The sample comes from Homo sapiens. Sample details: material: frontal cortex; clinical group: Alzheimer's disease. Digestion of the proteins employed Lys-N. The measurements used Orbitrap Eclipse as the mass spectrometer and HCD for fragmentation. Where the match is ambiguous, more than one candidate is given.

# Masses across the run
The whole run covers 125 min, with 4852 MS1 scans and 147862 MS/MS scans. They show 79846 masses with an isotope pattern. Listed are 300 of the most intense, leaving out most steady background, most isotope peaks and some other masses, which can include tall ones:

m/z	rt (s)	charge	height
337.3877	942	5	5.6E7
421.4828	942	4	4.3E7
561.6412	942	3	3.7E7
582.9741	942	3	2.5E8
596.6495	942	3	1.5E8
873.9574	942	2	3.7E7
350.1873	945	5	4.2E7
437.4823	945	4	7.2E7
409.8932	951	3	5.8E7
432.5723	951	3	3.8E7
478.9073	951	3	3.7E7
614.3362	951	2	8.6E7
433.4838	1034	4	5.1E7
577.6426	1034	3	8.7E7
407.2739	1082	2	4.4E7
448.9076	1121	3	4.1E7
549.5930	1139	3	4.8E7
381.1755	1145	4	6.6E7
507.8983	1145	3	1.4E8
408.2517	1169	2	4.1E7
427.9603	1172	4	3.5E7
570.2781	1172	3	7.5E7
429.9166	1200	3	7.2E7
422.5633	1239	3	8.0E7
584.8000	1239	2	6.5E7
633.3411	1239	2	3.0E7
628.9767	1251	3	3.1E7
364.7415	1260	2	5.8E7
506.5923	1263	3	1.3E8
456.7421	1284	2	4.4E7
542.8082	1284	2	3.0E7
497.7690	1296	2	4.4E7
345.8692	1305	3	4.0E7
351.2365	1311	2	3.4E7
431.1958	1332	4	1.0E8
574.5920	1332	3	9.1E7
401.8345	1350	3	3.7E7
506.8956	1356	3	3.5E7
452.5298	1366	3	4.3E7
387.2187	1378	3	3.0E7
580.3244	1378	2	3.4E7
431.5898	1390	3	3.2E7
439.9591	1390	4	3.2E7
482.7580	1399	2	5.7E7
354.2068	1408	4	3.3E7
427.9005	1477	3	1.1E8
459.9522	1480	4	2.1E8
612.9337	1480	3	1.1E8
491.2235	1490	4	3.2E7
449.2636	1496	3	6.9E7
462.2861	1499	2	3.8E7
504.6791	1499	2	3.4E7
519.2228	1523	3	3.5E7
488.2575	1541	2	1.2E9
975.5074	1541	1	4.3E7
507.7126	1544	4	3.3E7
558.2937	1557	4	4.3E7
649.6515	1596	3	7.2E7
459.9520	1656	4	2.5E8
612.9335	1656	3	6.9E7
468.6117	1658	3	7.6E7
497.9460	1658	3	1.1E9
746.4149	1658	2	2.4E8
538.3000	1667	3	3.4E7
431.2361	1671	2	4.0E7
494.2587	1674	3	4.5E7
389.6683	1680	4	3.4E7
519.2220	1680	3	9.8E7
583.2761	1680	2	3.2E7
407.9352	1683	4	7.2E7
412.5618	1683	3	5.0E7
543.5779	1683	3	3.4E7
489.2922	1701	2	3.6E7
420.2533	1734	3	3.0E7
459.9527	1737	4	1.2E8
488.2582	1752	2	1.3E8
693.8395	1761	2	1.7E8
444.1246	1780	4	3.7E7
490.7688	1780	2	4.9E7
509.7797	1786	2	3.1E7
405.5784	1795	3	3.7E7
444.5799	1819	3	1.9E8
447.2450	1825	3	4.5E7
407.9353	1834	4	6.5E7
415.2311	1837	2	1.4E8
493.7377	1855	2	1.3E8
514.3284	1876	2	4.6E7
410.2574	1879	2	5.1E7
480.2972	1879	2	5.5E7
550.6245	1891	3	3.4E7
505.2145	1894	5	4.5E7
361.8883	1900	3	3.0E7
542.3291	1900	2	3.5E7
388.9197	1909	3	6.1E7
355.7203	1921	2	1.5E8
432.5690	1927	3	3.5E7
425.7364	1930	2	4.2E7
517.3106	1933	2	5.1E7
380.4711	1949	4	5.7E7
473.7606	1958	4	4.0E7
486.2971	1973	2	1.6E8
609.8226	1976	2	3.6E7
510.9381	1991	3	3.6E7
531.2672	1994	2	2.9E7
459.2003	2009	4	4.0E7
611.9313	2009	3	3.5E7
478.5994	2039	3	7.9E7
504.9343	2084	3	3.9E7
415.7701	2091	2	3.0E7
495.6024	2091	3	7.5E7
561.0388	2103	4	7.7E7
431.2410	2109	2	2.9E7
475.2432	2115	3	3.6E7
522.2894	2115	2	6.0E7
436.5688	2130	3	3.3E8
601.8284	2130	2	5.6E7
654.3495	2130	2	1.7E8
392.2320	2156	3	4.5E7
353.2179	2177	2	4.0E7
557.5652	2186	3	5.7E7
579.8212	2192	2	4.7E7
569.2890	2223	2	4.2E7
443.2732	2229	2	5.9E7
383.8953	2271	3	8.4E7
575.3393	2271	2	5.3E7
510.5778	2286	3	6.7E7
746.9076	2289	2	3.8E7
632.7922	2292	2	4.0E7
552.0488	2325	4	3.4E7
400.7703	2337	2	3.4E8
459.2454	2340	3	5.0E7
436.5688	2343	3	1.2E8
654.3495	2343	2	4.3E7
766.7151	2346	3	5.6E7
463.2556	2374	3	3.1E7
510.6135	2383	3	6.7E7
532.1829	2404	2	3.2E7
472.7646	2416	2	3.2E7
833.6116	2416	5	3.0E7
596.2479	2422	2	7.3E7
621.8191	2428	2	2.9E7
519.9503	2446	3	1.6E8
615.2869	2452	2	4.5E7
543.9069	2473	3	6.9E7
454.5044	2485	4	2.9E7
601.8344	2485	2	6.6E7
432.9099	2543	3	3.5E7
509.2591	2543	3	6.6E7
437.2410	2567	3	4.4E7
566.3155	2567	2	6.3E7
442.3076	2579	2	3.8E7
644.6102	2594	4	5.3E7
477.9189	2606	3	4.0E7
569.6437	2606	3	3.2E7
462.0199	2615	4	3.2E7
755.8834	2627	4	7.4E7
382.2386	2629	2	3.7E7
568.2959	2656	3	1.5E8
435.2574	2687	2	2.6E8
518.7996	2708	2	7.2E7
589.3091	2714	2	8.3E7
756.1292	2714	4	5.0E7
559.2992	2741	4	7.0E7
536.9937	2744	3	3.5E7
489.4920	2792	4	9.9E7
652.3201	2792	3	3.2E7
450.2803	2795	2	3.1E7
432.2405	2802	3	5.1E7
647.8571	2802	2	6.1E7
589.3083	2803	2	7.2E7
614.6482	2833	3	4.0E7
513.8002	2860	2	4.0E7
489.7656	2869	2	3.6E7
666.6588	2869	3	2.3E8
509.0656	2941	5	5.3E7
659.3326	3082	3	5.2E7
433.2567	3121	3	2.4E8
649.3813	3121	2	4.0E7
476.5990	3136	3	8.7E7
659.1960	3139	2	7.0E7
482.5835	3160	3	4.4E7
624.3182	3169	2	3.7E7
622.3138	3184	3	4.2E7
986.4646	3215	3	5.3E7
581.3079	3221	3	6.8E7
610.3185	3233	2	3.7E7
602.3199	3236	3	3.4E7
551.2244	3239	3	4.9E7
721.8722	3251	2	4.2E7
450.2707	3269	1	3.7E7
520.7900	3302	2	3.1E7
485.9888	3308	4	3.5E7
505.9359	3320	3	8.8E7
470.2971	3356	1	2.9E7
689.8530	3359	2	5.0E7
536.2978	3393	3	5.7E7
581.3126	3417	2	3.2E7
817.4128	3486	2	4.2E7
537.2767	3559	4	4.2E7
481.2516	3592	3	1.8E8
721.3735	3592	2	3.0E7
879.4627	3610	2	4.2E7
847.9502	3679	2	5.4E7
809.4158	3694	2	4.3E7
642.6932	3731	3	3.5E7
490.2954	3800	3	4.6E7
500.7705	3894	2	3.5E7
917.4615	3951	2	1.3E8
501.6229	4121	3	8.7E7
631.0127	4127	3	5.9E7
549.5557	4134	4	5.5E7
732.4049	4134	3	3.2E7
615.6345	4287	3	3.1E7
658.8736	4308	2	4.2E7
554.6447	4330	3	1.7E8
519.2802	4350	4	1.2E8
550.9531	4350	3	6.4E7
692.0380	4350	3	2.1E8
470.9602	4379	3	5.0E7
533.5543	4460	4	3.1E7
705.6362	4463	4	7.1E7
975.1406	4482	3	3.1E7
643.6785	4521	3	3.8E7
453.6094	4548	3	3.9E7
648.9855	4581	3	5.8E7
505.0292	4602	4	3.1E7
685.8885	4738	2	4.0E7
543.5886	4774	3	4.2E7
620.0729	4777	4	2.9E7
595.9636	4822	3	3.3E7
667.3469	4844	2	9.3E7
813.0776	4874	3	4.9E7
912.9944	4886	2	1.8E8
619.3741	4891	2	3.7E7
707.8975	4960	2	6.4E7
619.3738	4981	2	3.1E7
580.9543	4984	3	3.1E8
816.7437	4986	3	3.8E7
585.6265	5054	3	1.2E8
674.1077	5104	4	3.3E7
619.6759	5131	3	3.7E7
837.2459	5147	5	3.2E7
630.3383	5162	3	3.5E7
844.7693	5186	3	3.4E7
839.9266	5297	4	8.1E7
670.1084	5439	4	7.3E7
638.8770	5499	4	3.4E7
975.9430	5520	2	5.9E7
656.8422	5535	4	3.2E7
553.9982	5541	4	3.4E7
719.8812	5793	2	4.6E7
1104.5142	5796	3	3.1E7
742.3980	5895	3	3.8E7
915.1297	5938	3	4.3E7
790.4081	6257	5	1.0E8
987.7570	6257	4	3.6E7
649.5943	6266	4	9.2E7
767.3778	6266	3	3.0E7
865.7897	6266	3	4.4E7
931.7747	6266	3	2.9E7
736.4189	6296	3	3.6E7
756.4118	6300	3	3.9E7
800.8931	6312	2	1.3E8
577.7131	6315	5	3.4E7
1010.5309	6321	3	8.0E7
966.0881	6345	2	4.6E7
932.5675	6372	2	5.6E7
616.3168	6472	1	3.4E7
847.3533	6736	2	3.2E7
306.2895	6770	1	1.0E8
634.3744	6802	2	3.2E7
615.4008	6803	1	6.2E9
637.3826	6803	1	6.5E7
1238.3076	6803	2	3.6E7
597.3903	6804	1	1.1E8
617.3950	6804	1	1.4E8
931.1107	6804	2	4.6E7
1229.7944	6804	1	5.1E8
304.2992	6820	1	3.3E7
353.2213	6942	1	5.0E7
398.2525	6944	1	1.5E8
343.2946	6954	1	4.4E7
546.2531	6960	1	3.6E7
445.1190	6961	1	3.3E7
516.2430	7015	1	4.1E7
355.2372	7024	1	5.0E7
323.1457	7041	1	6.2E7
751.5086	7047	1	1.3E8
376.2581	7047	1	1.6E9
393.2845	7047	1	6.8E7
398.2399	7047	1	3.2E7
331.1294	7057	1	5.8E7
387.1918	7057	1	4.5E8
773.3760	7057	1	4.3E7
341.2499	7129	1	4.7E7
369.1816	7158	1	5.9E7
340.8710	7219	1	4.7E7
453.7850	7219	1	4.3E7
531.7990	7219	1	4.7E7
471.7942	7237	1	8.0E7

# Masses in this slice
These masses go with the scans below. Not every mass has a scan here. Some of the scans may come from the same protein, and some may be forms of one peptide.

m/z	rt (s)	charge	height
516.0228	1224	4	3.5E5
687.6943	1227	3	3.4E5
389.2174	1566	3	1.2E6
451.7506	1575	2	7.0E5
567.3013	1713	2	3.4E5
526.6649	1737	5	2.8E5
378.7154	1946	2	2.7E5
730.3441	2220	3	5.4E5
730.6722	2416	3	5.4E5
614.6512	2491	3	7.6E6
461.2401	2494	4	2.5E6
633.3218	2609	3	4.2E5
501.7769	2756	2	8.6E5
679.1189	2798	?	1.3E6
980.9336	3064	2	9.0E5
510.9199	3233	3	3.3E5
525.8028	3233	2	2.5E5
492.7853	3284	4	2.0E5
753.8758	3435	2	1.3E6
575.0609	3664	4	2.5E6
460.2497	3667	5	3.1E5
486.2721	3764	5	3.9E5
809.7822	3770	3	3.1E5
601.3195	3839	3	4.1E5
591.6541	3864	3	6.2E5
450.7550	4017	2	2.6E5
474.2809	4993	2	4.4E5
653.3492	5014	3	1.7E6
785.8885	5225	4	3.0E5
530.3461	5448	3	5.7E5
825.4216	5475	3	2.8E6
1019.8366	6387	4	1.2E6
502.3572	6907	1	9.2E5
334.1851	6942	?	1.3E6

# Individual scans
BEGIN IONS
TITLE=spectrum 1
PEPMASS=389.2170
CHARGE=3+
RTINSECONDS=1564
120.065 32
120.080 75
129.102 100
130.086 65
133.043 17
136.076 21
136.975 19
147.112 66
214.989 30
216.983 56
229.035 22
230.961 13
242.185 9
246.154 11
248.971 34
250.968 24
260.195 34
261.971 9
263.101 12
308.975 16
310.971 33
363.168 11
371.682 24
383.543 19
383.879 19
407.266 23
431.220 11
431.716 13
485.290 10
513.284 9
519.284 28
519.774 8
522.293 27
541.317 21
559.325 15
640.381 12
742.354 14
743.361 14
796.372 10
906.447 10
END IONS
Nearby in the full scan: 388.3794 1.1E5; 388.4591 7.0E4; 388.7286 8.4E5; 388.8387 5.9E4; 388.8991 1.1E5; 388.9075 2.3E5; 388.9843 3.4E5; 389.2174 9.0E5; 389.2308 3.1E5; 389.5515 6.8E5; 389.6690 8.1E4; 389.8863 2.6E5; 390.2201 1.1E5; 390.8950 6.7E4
Fragment ions:
120.080,Imm-F
129.102,b2++
130.086,y1-NH3
133.043,Imm-C(cam)
147.112,y1
242.185,y2-H2O
260.195,y2
263.101,int DF
371.682,b6-NH3++
383.543,precursor-NH3+++
383.879,precursor-NH3+++ isotope
407.266,y3
513.284,b4-NH3
519.284,y8++
522.293,y4
742.354,b6-NH3
796.372,y6
906.447,b7
Proposed sequence: KKLC[Carbamidomethyl]NDFLK - almost certain, 99%
From: Uncharacterized protein KIAA0513 (KIAA0513, O60268)

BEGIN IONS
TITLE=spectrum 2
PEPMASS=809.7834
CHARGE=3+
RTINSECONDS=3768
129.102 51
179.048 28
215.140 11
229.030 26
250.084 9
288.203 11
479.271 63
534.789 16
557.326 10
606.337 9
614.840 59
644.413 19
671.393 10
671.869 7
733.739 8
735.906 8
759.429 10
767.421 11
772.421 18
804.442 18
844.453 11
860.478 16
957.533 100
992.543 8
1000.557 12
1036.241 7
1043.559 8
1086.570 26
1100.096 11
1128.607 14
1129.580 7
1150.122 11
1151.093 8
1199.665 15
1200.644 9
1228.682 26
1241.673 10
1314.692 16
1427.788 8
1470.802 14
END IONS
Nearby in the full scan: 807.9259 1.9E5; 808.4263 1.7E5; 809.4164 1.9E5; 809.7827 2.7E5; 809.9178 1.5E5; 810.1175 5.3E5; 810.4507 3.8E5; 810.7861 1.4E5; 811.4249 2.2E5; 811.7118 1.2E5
Fragment ions:
215.140,int TL
288.203,y2
479.271,y8++
534.789,y9-H2O++
557.326,b10++
606.337,b11-NH3++
614.840,b11++
644.413,y5
671.393,b12++
735.906,b13++
759.429,y6
860.478,y7
957.533,y8
992.543,y17++
1000.557,b9
1086.570,y9
1150.122,y20++
1199.665,y10
1228.682,b11
1314.692,y11
1427.788,y12
1470.802,b13
Proposed sequence: KTLTGKEIEIDIEPTDKVERI - almost certain, 99%
From: Ubiquitin-like protein NEDD8 (NEDD8, Q15843)

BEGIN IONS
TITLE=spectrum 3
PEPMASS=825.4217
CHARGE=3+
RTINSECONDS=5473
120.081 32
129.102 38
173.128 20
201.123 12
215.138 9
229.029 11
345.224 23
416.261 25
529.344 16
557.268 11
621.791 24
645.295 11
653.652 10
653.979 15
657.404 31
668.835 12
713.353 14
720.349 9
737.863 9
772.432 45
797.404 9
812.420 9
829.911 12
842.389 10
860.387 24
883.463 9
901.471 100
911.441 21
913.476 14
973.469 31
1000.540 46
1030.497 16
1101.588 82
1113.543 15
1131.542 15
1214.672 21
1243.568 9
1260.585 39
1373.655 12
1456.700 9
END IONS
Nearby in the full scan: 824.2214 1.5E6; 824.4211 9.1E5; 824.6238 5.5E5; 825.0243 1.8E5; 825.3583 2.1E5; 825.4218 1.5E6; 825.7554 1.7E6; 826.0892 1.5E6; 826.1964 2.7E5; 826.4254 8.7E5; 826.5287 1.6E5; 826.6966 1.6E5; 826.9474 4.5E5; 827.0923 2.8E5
Fragment ions:
173.128,int TV-CO
201.123,int TV
215.138,int TL
345.224,y3
416.261,y4
529.344,y5
557.268,b10-H2O++
621.791,b11-H2O++
645.295,b5
657.404,y6
737.863,b13++
772.432,y7
860.387,b7
883.463,y8-H2O
901.471,y8
973.469,b8
1000.540,y9
1030.497,b9
1101.588,y10
1113.543,b10-H2O
1131.542,b10
1214.672,y11
1243.568,b11-NH3
1260.585,b11
1373.655,b12
1456.700,b13-H2O
Proposed sequence: KWNTDNTLGTEITVEDQLARGL - almost certain, 99%
From: Non-selective voltage-gated ion channel VDAC1 (VDAC1, P21796)

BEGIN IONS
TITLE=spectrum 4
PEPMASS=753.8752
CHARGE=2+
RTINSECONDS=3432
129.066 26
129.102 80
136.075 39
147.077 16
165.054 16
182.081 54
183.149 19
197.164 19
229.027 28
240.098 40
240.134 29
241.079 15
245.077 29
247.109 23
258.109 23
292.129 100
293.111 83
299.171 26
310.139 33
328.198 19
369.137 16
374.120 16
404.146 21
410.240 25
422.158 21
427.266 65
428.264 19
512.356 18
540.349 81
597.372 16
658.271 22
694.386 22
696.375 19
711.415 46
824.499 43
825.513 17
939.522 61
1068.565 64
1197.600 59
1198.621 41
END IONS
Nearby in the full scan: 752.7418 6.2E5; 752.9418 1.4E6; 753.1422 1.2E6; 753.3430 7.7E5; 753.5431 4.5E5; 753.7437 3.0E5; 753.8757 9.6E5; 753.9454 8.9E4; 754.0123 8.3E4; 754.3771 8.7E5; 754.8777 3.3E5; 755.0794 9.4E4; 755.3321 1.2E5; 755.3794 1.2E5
Fragment ions:
136.075,Imm-Y
182.081,y1
240.098,int EQ-H2O
240.134,b2-NH3
245.077,int DE
258.109,int EQ
292.129,y2-H2O
293.111,y2-NH3
299.171,int QAV
310.139,y2
328.198,b3
374.120,int DEE
410.240,b4-NH3
422.158,y3-NH3
427.266,b4
512.356,a5
540.349,b5
597.372,b6
694.386,b7-NH3
711.415,b7
824.499,b8
939.522,b9
1068.565,b10
1197.600,b11
Proposed sequence: KQAVIGNLDEEQY - almost certain, 99%
From: Uncharacterized protein KIAA0513 (KIAA0513, O60268)

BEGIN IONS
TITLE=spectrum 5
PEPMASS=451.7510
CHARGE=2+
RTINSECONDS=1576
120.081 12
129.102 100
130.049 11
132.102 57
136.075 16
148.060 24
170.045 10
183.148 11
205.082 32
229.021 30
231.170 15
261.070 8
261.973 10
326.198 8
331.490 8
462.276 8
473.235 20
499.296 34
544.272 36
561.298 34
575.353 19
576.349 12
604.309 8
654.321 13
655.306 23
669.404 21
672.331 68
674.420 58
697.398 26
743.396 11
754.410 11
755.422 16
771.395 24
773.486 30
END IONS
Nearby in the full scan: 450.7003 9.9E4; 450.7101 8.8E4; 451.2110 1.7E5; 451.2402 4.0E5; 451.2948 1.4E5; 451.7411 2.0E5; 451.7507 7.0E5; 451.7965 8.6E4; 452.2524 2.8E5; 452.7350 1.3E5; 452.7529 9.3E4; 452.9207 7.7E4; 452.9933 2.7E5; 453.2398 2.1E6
Fragment ions:
132.102,y1
231.170,y2
473.235,b4
544.272,b5
654.321,b6-H2O
655.306,b6-NH3
672.331,b6
771.395,b7
Proposed sequence: KSQEAQVL - highly likely, 90%
From: Stathmin-2 (STMN2, Q93045)

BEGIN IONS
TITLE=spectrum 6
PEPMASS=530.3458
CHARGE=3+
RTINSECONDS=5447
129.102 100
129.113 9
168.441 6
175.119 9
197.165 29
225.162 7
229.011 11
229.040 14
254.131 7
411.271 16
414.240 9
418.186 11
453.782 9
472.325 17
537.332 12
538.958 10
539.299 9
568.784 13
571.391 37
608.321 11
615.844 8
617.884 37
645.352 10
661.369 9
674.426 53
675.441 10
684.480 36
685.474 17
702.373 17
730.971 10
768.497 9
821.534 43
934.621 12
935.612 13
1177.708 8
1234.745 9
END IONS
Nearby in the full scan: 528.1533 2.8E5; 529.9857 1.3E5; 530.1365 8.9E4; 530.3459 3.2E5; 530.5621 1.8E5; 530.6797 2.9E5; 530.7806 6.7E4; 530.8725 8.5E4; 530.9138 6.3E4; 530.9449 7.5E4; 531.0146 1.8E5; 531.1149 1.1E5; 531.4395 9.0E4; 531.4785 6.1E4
Fragment ions:
129.113,Imm-R
175.119,y1
225.162,b2-NH3
411.271,y7++
472.325,y4
571.391,y5
617.884,y12++
674.426,y13++
684.480,y6
730.971,y14++
768.497,b8
821.534,y7
934.621,y8
Proposed sequence: KILGGSVLHLVLALR - almost certain, 99%
From: Ubiquitin-like protein NEDD8 (NEDD8, Q15843)

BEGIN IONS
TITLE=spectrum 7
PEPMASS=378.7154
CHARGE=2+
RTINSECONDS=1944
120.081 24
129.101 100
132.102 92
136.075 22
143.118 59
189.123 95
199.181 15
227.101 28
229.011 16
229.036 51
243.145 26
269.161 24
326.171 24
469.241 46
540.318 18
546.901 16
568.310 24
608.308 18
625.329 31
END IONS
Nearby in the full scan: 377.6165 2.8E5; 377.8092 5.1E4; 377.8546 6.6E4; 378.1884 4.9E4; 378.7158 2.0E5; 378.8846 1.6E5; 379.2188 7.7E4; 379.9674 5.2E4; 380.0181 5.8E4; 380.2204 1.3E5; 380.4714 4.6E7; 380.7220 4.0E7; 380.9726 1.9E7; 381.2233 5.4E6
Fragment ions:
132.102,y1
189.123,y2
227.101,int PE
243.145,b2
326.171,int PEV
469.241,b4
540.318,a5
568.310,b5
608.308,b6-NH3
625.329,b6
Proposed sequence: KNPEVGL - almost certain, 98%
From: Bifunctional glutamate/proline--tRNA ligase (EPRS1, P07814)

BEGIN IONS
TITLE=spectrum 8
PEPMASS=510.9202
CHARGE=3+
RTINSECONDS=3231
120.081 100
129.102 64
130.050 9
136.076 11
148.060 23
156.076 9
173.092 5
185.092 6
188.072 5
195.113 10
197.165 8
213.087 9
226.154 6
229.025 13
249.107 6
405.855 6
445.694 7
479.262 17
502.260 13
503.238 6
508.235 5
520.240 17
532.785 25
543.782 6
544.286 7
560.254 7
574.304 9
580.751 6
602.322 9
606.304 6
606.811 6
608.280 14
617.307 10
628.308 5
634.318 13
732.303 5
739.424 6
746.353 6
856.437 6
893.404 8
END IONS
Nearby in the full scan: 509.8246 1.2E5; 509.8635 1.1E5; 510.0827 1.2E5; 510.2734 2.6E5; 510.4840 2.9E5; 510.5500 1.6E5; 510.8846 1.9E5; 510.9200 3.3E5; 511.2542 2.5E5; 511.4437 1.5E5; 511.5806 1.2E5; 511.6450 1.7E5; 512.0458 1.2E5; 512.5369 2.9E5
Fragment ions:
130.050,y1-H2O
148.060,y1
249.107,y2
532.785,b9++
606.304,b10++
606.811,b10++ isotope
Proposed sequence: KLLSDHIEQM[Oxidation]ATE - highly likely, 90%
From: Uncharacterized protein KIAA0513 (KIAA0513, O60268)

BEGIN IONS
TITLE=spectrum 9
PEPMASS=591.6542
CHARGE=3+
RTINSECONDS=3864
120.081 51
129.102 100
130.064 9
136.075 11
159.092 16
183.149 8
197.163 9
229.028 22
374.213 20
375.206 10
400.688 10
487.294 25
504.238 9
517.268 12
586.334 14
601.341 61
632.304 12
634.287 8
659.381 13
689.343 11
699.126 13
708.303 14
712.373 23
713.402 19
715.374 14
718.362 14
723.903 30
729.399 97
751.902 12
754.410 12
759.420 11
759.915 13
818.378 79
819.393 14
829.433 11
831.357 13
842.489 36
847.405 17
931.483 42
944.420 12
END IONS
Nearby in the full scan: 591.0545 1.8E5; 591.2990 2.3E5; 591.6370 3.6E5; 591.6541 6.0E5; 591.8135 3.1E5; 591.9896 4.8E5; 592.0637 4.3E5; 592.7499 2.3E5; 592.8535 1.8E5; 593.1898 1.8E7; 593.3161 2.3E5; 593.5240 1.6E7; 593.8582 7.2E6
Fragment ions:
374.213,y3
400.688,b8-H2O++
487.294,y4
517.268,b5
601.341,y5
689.343,b7
712.373,y6-NH3
729.399,y6
818.378,b8
842.489,y7
931.483,b9
Proposed sequence: KASTEATELLQNIRQA - almost certain, 99%
From: Citron Rho-interacting kinase (CIT, O14578)

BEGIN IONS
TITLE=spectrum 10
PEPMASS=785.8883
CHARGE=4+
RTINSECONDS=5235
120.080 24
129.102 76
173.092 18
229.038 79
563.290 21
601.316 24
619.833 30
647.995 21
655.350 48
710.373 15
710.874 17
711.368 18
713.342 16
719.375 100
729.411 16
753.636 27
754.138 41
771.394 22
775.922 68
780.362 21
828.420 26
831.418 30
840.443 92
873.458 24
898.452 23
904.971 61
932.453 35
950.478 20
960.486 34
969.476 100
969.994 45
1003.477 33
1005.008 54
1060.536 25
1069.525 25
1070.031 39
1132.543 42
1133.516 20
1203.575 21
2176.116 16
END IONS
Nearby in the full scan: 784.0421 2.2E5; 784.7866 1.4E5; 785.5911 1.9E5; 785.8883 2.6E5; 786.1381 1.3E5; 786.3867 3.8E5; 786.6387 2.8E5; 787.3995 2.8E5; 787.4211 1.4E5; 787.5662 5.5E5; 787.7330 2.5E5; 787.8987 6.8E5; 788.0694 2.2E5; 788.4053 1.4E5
Fragment ions:
173.092,int TA
563.290,y9++
601.316,b5
619.833,y10++
655.350,y11++
710.373,y12-H2O++
710.874,y12-NH3++
713.342,y18+++
719.375,y12++
775.922,y13++
831.418,b7
840.443,y14++
904.971,y15++
932.453,b8
960.486,y16-H2O++
969.476,y16++
1003.477,b9
1005.008,y17++
1060.536,y18-H2O++
1069.525,y18++
1070.031,y18++ isotope
1132.543,b10
1203.575,b11
Proposed sequence: KTELEETTAEAEEEIQALTAHRDEIQR - almost certain, 99%
From: Citron Rho-interacting kinase (CIT, O14578)

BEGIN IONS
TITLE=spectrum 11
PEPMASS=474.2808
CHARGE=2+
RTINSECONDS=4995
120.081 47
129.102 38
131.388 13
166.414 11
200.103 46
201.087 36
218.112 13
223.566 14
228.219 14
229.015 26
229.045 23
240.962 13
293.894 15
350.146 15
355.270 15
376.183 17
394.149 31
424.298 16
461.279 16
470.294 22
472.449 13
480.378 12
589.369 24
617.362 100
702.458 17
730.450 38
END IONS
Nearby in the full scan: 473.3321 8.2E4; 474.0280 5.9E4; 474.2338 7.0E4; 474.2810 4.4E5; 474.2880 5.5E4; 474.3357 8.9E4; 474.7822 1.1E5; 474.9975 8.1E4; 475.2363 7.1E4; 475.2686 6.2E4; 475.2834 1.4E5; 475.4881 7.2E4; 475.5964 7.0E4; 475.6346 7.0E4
Fragment ions:
120.081,Imm-F
200.103,y2-H2O
201.087,y2-NH3
218.112,y2
355.270,b3
376.183,int IDF
470.294,b4
589.369,a5
617.362,b5
730.450,b6
Proposed sequence: KLIDFLQA - almost certain, 98%
From: Citron Rho-interacting kinase (CIT, O14578)

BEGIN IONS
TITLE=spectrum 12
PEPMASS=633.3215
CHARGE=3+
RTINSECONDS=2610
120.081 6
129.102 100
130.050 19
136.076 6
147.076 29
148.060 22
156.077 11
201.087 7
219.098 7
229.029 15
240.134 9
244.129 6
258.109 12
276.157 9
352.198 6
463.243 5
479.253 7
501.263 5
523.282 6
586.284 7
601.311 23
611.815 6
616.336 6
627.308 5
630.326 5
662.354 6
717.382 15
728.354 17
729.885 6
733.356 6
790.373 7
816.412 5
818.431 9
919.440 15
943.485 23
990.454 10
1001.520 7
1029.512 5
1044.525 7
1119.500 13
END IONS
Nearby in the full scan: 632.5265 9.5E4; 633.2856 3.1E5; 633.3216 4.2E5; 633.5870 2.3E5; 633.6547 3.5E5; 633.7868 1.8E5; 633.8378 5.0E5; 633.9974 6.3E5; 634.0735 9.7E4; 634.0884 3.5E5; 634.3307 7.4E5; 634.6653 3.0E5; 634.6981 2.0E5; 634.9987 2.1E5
Fragment ions:
120.081,b2-H2O++
130.050,y1-H2O
136.076,Imm-Y
148.060,y1
201.087,y2-H2O
219.098,y2
240.134,b2-NH3
616.336,y5
627.308,precursor-H2O+++
662.354,b5
717.382,y6
818.431,y7
Proposed sequence: KQLYETTDTTTRLQAE - highly likely, 90%
From: Exportin-7 (XPO7, Q9UIA9)

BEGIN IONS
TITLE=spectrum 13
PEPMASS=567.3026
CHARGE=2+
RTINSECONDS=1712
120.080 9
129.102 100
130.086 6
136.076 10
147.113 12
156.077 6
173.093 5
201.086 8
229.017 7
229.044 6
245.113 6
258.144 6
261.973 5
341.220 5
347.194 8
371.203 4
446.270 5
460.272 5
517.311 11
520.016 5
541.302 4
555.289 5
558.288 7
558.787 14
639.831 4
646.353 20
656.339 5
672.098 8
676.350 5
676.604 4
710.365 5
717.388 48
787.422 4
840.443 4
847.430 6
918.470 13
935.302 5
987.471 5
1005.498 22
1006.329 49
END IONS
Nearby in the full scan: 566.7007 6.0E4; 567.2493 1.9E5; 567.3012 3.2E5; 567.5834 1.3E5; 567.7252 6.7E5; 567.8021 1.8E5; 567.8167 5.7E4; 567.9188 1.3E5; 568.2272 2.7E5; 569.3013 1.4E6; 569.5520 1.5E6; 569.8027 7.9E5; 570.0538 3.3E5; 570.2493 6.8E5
Fragment ions:
129.102,y1-H2O
130.086,y1-NH3
147.113,y1
258.144,y2-H2O
347.194,y3
460.272,y4
558.288,precursor-H2O++
558.787,precursor-NH3++
646.353,y5
787.422,b7
840.443,b8-H2O
847.430,y7
918.470,y8
987.471,b9
1005.498,y9
Proposed sequence: KSANSWLAEK - almost certain, 99%
From: Uncharacterized protein KIAA0513 (KIAA0513, O60268)

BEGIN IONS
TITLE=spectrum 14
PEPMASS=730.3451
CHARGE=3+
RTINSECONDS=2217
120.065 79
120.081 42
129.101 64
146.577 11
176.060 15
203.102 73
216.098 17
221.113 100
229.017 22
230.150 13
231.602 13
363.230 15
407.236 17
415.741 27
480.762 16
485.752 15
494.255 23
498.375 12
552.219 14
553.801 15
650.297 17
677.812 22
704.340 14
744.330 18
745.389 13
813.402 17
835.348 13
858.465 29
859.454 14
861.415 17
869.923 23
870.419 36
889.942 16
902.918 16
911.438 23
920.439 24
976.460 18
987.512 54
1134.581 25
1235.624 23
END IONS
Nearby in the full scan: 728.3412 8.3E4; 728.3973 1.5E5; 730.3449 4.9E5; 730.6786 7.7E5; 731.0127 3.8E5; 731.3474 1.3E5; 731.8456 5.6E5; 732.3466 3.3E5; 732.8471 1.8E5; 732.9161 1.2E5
Fragment ions:
120.065,y1
120.081,Imm-F
203.102,y2-H2O
216.098,int NT
221.113,y2
230.150,b2
485.752,b9-NH3++
494.255,b9++
745.389,b7
858.465,b8
861.415,b17-NH3++
869.923,b17++
870.419,b17++ isotope
911.438,b18-H2O++
920.439,b18++
976.460,b19-NH3++
987.512,b9
1134.581,b10
1235.624,b11
Proposed sequence: KTKSENGLEFTSSGSANTETT - almost certain, 99%
From: Non-selective voltage-gated ion channel VDAC1 (VDAC1, P21796)

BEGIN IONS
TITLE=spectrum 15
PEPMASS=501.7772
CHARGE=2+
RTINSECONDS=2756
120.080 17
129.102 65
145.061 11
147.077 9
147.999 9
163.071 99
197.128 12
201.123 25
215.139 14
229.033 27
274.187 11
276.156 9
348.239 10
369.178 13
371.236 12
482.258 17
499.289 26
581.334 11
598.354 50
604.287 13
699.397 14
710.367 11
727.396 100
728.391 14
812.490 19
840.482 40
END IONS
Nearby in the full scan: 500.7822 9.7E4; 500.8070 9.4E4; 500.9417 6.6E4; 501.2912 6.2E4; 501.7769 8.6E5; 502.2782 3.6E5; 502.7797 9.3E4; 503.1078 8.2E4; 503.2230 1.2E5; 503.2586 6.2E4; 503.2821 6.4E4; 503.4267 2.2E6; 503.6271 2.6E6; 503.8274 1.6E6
Fragment ions:
145.061,y2-H2O
163.071,y2
201.123,int LS
276.156,y3
482.258,b4-NH3
499.289,b4
581.334,b5-NH3
598.354,b5
710.367,b6-NH3
727.396,b6
728.391,y7-NH3
812.490,a7
840.482,b7
Proposed sequence: KELQVELSG - almost certain, 99%
From: Stathmin-2 (STMN2, Q93045)

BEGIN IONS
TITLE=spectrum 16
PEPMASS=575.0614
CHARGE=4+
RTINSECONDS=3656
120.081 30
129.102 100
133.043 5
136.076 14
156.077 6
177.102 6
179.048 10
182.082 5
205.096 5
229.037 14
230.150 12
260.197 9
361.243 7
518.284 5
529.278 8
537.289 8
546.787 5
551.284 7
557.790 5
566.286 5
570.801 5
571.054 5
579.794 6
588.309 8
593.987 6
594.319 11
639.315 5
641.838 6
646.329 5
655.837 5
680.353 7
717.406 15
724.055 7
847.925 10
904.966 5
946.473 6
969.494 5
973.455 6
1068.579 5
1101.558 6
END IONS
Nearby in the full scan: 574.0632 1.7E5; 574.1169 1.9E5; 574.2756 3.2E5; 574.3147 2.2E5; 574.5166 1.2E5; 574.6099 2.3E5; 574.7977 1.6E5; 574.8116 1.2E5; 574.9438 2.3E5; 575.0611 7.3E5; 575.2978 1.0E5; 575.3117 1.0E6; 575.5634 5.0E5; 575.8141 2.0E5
Fragment ions:
120.081,Imm-F
260.197,y2
361.243,y3
551.284,b10++
570.801,precursor-NH3++++
571.054,precursor-NH3++++ isotope
646.329,b18+++
717.406,y7
847.925,b16++
1068.579,y10
1101.558,b10
Proposed sequence: KNTSARTENVKGFFGGLETKL - highly likely, 90%
From: Uncharacterized protein KIAA0513 (KIAA0513, O60268)

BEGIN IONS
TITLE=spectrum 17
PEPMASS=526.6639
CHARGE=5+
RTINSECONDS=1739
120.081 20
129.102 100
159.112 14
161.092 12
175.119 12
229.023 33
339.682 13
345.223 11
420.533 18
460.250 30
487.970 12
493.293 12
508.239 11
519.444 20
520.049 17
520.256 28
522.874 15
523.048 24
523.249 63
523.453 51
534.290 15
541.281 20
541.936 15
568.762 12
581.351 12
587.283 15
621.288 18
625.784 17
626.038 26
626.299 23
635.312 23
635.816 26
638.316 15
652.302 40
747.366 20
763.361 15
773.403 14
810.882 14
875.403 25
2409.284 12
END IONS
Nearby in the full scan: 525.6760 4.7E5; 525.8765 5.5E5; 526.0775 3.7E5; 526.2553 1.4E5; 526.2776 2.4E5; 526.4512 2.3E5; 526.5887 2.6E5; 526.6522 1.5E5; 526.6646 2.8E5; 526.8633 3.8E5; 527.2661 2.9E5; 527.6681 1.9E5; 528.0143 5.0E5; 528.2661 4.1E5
Fragment ions:
175.119,y1
339.682,b6-NH3++
345.223,y3
460.250,y4
493.293,b4-NH3
581.351,b5
638.316,y10++
Proposed sequence: KRPQANSVESEQKEEWDKDVAR - about even, 60%
From: Serine/threonine-protein kinase MARK1 (MARK1, Q9P0L2), if the peptide is right

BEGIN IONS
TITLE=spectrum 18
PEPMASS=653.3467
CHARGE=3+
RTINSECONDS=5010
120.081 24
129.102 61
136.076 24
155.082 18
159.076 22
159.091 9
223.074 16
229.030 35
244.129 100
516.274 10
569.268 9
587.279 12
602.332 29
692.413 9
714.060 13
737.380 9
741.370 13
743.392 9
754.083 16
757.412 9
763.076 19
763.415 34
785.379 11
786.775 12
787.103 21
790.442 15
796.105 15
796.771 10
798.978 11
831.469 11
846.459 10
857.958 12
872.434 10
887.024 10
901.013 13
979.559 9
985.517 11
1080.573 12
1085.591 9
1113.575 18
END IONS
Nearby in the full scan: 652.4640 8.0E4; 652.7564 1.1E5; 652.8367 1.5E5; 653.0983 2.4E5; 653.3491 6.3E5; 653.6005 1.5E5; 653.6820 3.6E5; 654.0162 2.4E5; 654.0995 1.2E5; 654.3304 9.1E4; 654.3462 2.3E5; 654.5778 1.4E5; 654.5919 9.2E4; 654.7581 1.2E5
Fragment ions:
120.081,Imm-F
244.129,y3
602.332,b5
737.380,b12++
743.392,int PFKPLC[Carbamidomethyl]
846.459,b7
857.958,b14++
Proposed sequence: KSLC[Carbamidomethyl]IPFKPLC[Carbamidomethyl]ELQPGA - highly likely, 90%
From: Bifunctional glutamate/proline--tRNA ligase (EPRS1, P07814)

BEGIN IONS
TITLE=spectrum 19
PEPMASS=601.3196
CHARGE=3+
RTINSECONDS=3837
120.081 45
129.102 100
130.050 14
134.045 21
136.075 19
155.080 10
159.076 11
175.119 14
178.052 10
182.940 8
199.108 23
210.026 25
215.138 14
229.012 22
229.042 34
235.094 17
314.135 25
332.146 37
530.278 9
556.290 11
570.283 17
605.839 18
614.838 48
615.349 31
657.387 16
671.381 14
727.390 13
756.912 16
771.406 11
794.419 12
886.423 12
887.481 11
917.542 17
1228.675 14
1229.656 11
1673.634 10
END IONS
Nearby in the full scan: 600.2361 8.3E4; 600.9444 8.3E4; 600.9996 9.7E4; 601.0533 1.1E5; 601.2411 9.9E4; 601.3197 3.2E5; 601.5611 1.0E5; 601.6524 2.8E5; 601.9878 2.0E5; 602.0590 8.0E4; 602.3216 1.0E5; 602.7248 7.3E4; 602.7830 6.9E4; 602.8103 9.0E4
Compared with scan 2, this peptide measures about 625.39 Da lighter. Shared peaks include scan 2's b11, b11++ and b12++. Moved by the same mass: that scan's y7 to 235.094 (y2 here), y8 to 332.146 (y3 here).
Fragment ions:
134.045,y1
235.094,y2
314.135,y3-H2O
332.146,y3
605.839,b11-H2O++
614.838,b11++
671.381,b12++
727.390,b13-NH3++
1228.675,b11
Proposed sequence: KTLTGKEIEIDIEPTD - highly likely, 90%
From: Ubiquitin-like protein NEDD8 (NEDD8, Q15843)

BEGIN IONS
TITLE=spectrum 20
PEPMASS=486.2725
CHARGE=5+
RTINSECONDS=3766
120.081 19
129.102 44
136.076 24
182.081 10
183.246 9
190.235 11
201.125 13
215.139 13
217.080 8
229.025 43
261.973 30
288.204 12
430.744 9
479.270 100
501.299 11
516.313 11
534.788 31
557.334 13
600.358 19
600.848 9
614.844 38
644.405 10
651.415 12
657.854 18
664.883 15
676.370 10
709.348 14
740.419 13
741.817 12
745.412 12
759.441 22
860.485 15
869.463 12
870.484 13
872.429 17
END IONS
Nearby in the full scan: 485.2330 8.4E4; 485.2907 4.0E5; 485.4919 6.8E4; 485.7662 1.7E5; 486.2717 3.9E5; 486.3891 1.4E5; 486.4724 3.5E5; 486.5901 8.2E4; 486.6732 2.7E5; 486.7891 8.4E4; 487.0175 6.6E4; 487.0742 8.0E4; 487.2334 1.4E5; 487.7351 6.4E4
The same neutral mass as scan 2, in a different charge state and at about the same time. Recurring here: that scan's b10++, b11++, y2, y5, y6, y7 and y8++.
Fragment ions:
215.139,int TL
288.204,y2
430.744,y7++
479.270,y8++
501.299,b5
516.313,y4
534.788,y9-H2O++
557.334,b10++
614.844,b11++
644.405,y5
657.854,y11++
740.419,b7-H2O
759.441,y6
860.485,y7
Proposed sequence: KTLTGKEIEIDIEPTDKVERI - highly likely, 90%
From: Ubiquitin-like protein NEDD8 (NEDD8, Q15843)

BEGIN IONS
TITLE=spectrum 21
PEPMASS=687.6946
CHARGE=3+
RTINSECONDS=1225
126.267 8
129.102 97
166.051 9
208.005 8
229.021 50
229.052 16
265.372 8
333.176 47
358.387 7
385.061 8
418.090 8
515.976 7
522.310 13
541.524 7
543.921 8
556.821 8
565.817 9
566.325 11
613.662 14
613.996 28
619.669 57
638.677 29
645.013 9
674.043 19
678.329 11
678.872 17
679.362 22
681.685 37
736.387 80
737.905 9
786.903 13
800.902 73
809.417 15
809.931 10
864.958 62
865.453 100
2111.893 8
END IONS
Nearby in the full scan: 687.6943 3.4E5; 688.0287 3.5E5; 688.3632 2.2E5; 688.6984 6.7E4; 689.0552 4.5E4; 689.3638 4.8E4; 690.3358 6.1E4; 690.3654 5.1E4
Fragment ions:
333.176,y3
522.310,b9++
556.821,b10-H2O++
565.817,b10++
678.872,b12++
681.685,precursor-H2O+++
736.387,b13++
800.902,b14++
864.958,b15++
865.453,b15++ isotope
Proposed sequence: KRPRAVTAYSPEDEKKGE - highly likely, 90%
From: Uncharacterized protein KIAA0513 (KIAA0513, O60268)

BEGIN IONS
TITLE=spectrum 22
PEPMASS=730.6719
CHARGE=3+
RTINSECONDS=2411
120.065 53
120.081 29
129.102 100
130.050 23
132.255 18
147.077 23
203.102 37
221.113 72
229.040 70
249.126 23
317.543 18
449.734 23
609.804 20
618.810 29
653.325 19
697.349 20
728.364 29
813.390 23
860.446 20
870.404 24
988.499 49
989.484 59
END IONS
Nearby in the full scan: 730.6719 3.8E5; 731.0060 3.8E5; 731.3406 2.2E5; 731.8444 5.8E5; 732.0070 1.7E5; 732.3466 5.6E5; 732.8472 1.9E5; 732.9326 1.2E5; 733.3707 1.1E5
Relative to scan 14, the neutral mass is about 0.98 Da heavier. Shared peaks include that scan's y1 and y2. Moved by the same mass, divided by the ion's charge: scan 14's b9 to 988.499, b17++ to 870.404.
Fragment ions:
120.065,y1
120.081,Imm-F
203.102,y2-H2O
221.113,y2
249.126,int FT
609.804,b11-H2O++
618.810,b11++
653.325,b12-H2O++
728.364,b7-H2O
813.390,b16++
870.404,b17++
988.499,b9
Proposed sequence: KTKSEN[Deamidated]GLEFTSSGSANTETT - more likely than not, 80%
From: Non-selective voltage-gated ion channel VDAC1 (VDAC1, P21796), if the peptide is right

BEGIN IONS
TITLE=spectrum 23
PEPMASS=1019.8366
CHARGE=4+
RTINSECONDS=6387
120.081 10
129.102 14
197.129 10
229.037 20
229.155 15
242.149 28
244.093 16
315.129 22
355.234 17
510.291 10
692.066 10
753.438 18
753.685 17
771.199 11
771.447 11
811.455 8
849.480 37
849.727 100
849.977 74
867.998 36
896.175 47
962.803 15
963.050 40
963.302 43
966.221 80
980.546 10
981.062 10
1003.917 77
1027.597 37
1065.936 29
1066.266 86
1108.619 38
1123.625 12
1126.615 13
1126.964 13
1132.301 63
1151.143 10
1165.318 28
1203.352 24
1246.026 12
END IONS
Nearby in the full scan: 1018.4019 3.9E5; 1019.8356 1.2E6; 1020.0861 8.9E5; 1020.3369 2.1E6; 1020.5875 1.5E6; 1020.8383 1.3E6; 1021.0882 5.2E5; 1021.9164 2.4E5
Fragment ions:
197.129,int PV
229.155,y2
242.149,int QL
244.093,int DQ
315.129,int ADQ
355.234,int QLL
510.291,int PLIAD
811.455,b8
867.998,b16++
896.175,b25+++
966.221,b27+++
980.546,b18++
1003.917,b28+++
1027.597,b29+++
1065.936,b30+++
1066.266,b30+++ isotope
1108.619,b31+++
1132.301,b32+++
1151.143,b21++
1165.318,b33+++
Proposed sequence: KPVVQTTGNARIVQELPQLLDARSAPLIADQAVLQLLP - highly likely, 90%
From: Neutral cholesterol ester hydrolase 1 (NCEH1, Q6PIU2)

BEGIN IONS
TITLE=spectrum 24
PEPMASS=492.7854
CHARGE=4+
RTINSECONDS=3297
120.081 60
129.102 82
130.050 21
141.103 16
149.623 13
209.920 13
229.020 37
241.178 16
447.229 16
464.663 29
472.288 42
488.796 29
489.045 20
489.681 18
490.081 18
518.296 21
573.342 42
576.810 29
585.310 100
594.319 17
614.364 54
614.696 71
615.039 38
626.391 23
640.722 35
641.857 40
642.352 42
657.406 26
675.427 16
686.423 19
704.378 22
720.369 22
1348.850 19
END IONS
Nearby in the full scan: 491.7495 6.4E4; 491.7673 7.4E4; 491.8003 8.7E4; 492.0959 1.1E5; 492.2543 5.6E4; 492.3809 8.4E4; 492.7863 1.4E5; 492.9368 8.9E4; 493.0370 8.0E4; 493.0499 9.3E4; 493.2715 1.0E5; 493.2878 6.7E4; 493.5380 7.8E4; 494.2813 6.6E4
Fragment ions:
120.081,Imm-F
472.288,y4
573.342,b5
576.810,y10-NH3++
585.310,y10++
641.857,y11++
657.406,y6
686.423,b6
Proposed sequence: M[Oxidation]IKAILIFNNHGKPRLS - highly likely, 90%
From: AP-3 complex subunit sigma-1 (AP3S1, Q92572)

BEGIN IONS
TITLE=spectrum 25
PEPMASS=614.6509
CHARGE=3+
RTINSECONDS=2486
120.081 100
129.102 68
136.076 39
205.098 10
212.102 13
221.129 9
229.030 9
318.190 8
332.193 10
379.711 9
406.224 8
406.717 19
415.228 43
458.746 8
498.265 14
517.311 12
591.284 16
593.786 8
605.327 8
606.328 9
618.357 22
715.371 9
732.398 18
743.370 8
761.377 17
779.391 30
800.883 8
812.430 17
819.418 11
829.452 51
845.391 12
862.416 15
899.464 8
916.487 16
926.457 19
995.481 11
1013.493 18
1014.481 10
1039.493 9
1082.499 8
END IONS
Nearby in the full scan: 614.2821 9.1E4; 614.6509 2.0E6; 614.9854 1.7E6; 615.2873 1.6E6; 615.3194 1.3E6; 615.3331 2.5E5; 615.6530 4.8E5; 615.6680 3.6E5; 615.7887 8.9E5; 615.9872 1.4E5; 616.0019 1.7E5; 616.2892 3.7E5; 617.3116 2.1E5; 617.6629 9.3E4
Fragment ions:
120.081,Imm-F
212.102,int PN
332.193,y3
406.224,y8-H2O++
406.717,y8-NH3++
415.228,y8++
458.746,y9++
498.265,int PNTGK
517.311,y5
605.327,b5
618.357,y6
715.371,y7-NH3
732.398,y7
761.377,b7-H2O
779.391,b7
800.883,y15++
812.430,y8-NH3
829.452,y8
899.464,y9-NH3
916.487,y9
926.457,b8
995.481,b9-H2O
1013.493,b9
Proposed sequence: KLTFDSSFSPNTGKKNA - almost certain, 99%
From: Non-selective voltage-gated ion channel VDAC1 (VDAC1, P21796)

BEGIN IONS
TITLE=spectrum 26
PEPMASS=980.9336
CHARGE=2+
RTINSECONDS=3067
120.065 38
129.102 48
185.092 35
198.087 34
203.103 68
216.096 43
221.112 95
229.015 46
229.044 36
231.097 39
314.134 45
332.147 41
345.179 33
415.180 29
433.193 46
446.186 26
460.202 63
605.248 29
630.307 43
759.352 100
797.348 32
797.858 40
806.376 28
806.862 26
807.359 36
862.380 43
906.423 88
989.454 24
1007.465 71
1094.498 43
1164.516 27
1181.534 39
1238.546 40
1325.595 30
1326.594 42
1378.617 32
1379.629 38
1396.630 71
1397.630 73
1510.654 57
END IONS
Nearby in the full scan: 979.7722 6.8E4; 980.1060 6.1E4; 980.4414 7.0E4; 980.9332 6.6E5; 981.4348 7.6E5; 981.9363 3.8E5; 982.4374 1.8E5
Compared with scan 14, this peptide measures about 228.16 Da lighter. The peaks in common include that scan's y1 and y2. Moved by the same mass, divided by the ion's charge: scan 14's b8 to 630.307 (b6 here), b9 to 759.352 (b7 here), b10 to 906.423 (b8 here), b11 to 1007.465 (b9 here), b18++ to 806.376 (b16++ here).
Fragment ions:
120.065,y1
198.087,int NT-H2O
203.103,y2-H2O
216.096,int NT
221.112,y2
231.097,int TE
332.147,y3-H2O
345.179,b3
415.180,int EN[Deamidated]GL
433.193,y4-H2O
446.186,int NTET
460.202,b4
630.307,b6
759.352,b7
797.348,b16-H2O++
797.858,b16-NH3++
806.376,b16++
862.380,b17-NH3++
906.423,b8
989.454,b9-H2O
1007.465,b9
1094.498,b10
1164.516,b11-NH3
1181.534,b11
1238.546,b12
1325.595,b13
1326.594,b13 isotope
1378.617,b14-H2O
1379.629,b14-H2O isotope
1396.630,b14
1397.630,b14 isotope
1510.654,b15
Proposed sequence: KSEN[Deamidated]GLEFTSSGSANTETT - almost certain, 98%
From: Non-selective voltage-gated ion channel VDAC1 (VDAC1, P21796)

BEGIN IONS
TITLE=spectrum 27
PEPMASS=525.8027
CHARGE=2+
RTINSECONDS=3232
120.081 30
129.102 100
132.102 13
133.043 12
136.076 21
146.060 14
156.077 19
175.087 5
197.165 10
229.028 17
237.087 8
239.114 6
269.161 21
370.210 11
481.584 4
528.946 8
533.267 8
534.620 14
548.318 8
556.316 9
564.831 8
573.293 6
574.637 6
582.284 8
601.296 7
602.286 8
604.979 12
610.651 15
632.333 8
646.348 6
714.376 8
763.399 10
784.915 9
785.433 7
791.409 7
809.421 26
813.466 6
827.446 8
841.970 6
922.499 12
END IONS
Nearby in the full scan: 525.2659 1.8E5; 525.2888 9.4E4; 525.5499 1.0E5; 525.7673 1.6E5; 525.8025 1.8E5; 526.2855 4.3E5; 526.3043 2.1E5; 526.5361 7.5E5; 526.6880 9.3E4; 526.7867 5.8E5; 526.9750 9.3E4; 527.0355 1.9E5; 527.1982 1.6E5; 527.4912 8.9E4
Fragment ions:
132.102,y1
136.076,Imm-Y
269.161,y2
370.210,y3
533.267,y4
646.348,y5
791.409,y6-H2O
809.421,y6
922.499,y7
Proposed sequence: KIYLYTHL - almost certain, 99%
From: Uncharacterized protein KIAA0513 (KIAA0513, O60268)

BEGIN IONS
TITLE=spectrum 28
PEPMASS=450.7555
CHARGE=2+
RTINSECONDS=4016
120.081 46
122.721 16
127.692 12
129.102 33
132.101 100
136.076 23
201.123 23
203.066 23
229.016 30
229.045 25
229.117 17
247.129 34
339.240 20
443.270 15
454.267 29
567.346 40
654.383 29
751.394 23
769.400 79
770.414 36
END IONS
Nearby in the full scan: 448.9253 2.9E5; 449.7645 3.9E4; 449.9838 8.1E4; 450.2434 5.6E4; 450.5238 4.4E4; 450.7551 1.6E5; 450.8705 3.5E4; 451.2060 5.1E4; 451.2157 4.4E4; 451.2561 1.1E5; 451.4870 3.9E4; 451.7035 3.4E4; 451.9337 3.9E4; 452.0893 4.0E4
Fragment ions:
132.101,y1
201.123,int LS
203.066,int SD
229.117,y2-H2O
247.129,y2
339.240,b3
454.267,b4
567.346,b5
654.383,b6
751.394,b7-H2O
769.400,b7
Proposed sequence: KPIDLSDL - about even, 50%; or LPKVESDL - about even, 45%
From: Mapk-regulated corepressor-interacting protein 1 (MCRIP1, C9JLW8), if the peptide is right

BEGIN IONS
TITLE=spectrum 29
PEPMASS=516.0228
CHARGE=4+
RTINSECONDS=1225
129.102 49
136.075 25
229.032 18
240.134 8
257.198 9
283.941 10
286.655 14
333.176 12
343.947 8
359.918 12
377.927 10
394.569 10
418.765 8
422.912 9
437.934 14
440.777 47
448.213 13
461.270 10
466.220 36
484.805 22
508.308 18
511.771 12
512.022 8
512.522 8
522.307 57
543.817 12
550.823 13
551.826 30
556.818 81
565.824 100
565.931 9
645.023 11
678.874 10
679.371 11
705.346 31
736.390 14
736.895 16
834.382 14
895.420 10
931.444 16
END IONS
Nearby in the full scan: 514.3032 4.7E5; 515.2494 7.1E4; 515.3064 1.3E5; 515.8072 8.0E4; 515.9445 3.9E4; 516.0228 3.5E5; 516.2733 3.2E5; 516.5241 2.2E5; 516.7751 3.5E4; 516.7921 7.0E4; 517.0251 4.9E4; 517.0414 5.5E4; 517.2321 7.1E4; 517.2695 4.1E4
The same neutral mass as scan 21, in a different charge state and at about the same time. Recurring here: scan 21's b9++, b10++, b12++, b13++ and y3.
Fragment ions:
136.075,Imm-Y
257.198,int KK
286.655,y5-H2O++
333.176,y3
440.777,b8++
461.270,y4
466.220,y8++
511.771,precursor-NH3++++
512.022,precursor-NH3++++ isotope
522.307,b9++
556.818,b10-H2O++
565.824,b10++
678.874,b12++
679.371,b12++ isotope
705.346,y6
736.390,b13++
736.895,b13++ isotope
834.382,y7
931.444,y8
Proposed sequence: KRPRAVTAYSPEDEKKGE - highly likely, 90%
From: Uncharacterized protein KIAA0513 (KIAA0513, O60268)

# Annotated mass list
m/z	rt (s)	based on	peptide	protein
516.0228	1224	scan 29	KRPRAVTAYSPEDEKKGE	KIAA0513
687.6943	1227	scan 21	KRPRAVTAYSPEDEKKGE	KIAA0513
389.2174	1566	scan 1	KKLC[Carbamidomethyl]NDFLK	KIAA0513
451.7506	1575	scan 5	KSQEAQVL	STMN2
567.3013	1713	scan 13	KSANSWLAEK	KIAA0513
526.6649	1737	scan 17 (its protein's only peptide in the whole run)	KRPQANSVESEQKEEWDKDVAR (uncertain)	MARK1, if the peptide is right (rests on one peptide)
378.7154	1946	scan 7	KNPEVGL	EPRS1
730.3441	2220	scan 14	KTKSENGLEFTSSGSANTETT	VDAC1
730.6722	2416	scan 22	KTKSEN[Deamidated]GLEFTSSGSANTETT (uncertain)	VDAC1, if the peptide is right
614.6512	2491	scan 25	KLTFDSSFSPNTGKKNA	VDAC1
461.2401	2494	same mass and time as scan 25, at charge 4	KLTFDSSFSPNTGKKNA	VDAC1
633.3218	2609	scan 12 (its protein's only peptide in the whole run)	KQLYETTDTTTRLQAE	XPO7 (rests on one peptide)
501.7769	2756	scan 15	KELQVELSG	STMN2
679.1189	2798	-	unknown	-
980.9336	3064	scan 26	KSEN[Deamidated]GLEFTSSGSANTETT	VDAC1
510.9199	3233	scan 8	KLLSDHIEQM[Oxidation]ATE	KIAA0513
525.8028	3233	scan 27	KIYLYTHL	KIAA0513
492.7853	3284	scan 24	M[Oxidation]IKAILIFNNHGKPRLS	AP3S1
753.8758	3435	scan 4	KQAVIGNLDEEQY	KIAA0513
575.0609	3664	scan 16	KNTSARTENVKGFFGGLETKL	KIAA0513
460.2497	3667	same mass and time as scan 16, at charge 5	KNTSARTENVKGFFGGLETKL	KIAA0513
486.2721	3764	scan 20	KTLTGKEIEIDIEPTDKVERI	NEDD8
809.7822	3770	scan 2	KTLTGKEIEIDIEPTDKVERI	NEDD8
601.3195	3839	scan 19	KTLTGKEIEIDIEPTD	NEDD8
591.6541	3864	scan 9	KASTEATELLQNIRQA	CIT
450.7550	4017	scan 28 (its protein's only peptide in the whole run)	KPIDLSDL (uncertain)	MCRIP1, if the peptide is right (rests on one peptide)
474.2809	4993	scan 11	KLIDFLQA	CIT
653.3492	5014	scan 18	KSLC[Carbamidomethyl]IPFKPLC[Carbamidomethyl]ELQPGA	EPRS1
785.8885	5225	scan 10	KTELEETTAEAEEEIQALTAHRDEIQR	CIT
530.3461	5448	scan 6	KILGGSVLHLVLALR	NEDD8
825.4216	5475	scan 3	KWNTDNTLGTEITVEDQLARGL	VDAC1
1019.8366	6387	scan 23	KPVVQTTGNARIVQELPQLLDARSAPLIADQAVLQLLP	NCEH1
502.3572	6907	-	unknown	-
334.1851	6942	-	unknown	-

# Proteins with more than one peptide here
- Scans 1, 4, 8, 13, 16, 21, 27 and 29: 7 peptides of Uncharacterized protein KIAA0513 (KIAA0513, O60268). These scans cover residues 214-223, 232-252, 270-295 and 377-411 of its 411 residues.
- Scans 2, 6, 19 and 20: 3 peptides of Ubiquitin-like protein NEDD8 (NEDD8, Q15843). These scans cover residues 6-26 and 60-74 of its 81 residues.
- Scans 3, 14, 25 and 26: 4 peptides of Non-selective voltage-gated ion channel VDAC1 (VDAC1, P21796). These scans cover residues 32-52 and 74-112 of its 283 residues. Scan 22 may belong here too.
- Scans 5 and 15: 2 peptides of Stathmin-2 (STMN2, Q93045). These scans cover residues 96-103 and 171-179 of its 179 residues.
- Scans 7 and 18: 2 peptides of Bifunctional glutamate/proline--tRNA ligase (EPRS1, P07814). These scans cover residues 535-541 and 1477-1493 of its 1512 residues.
- Scans 9, 10 and 11: 3 peptides of Citron Rho-interacting kinase (CIT, O14578). These scans cover residues 650-665, 908-934 and 1221-1228 of its 2027 residues.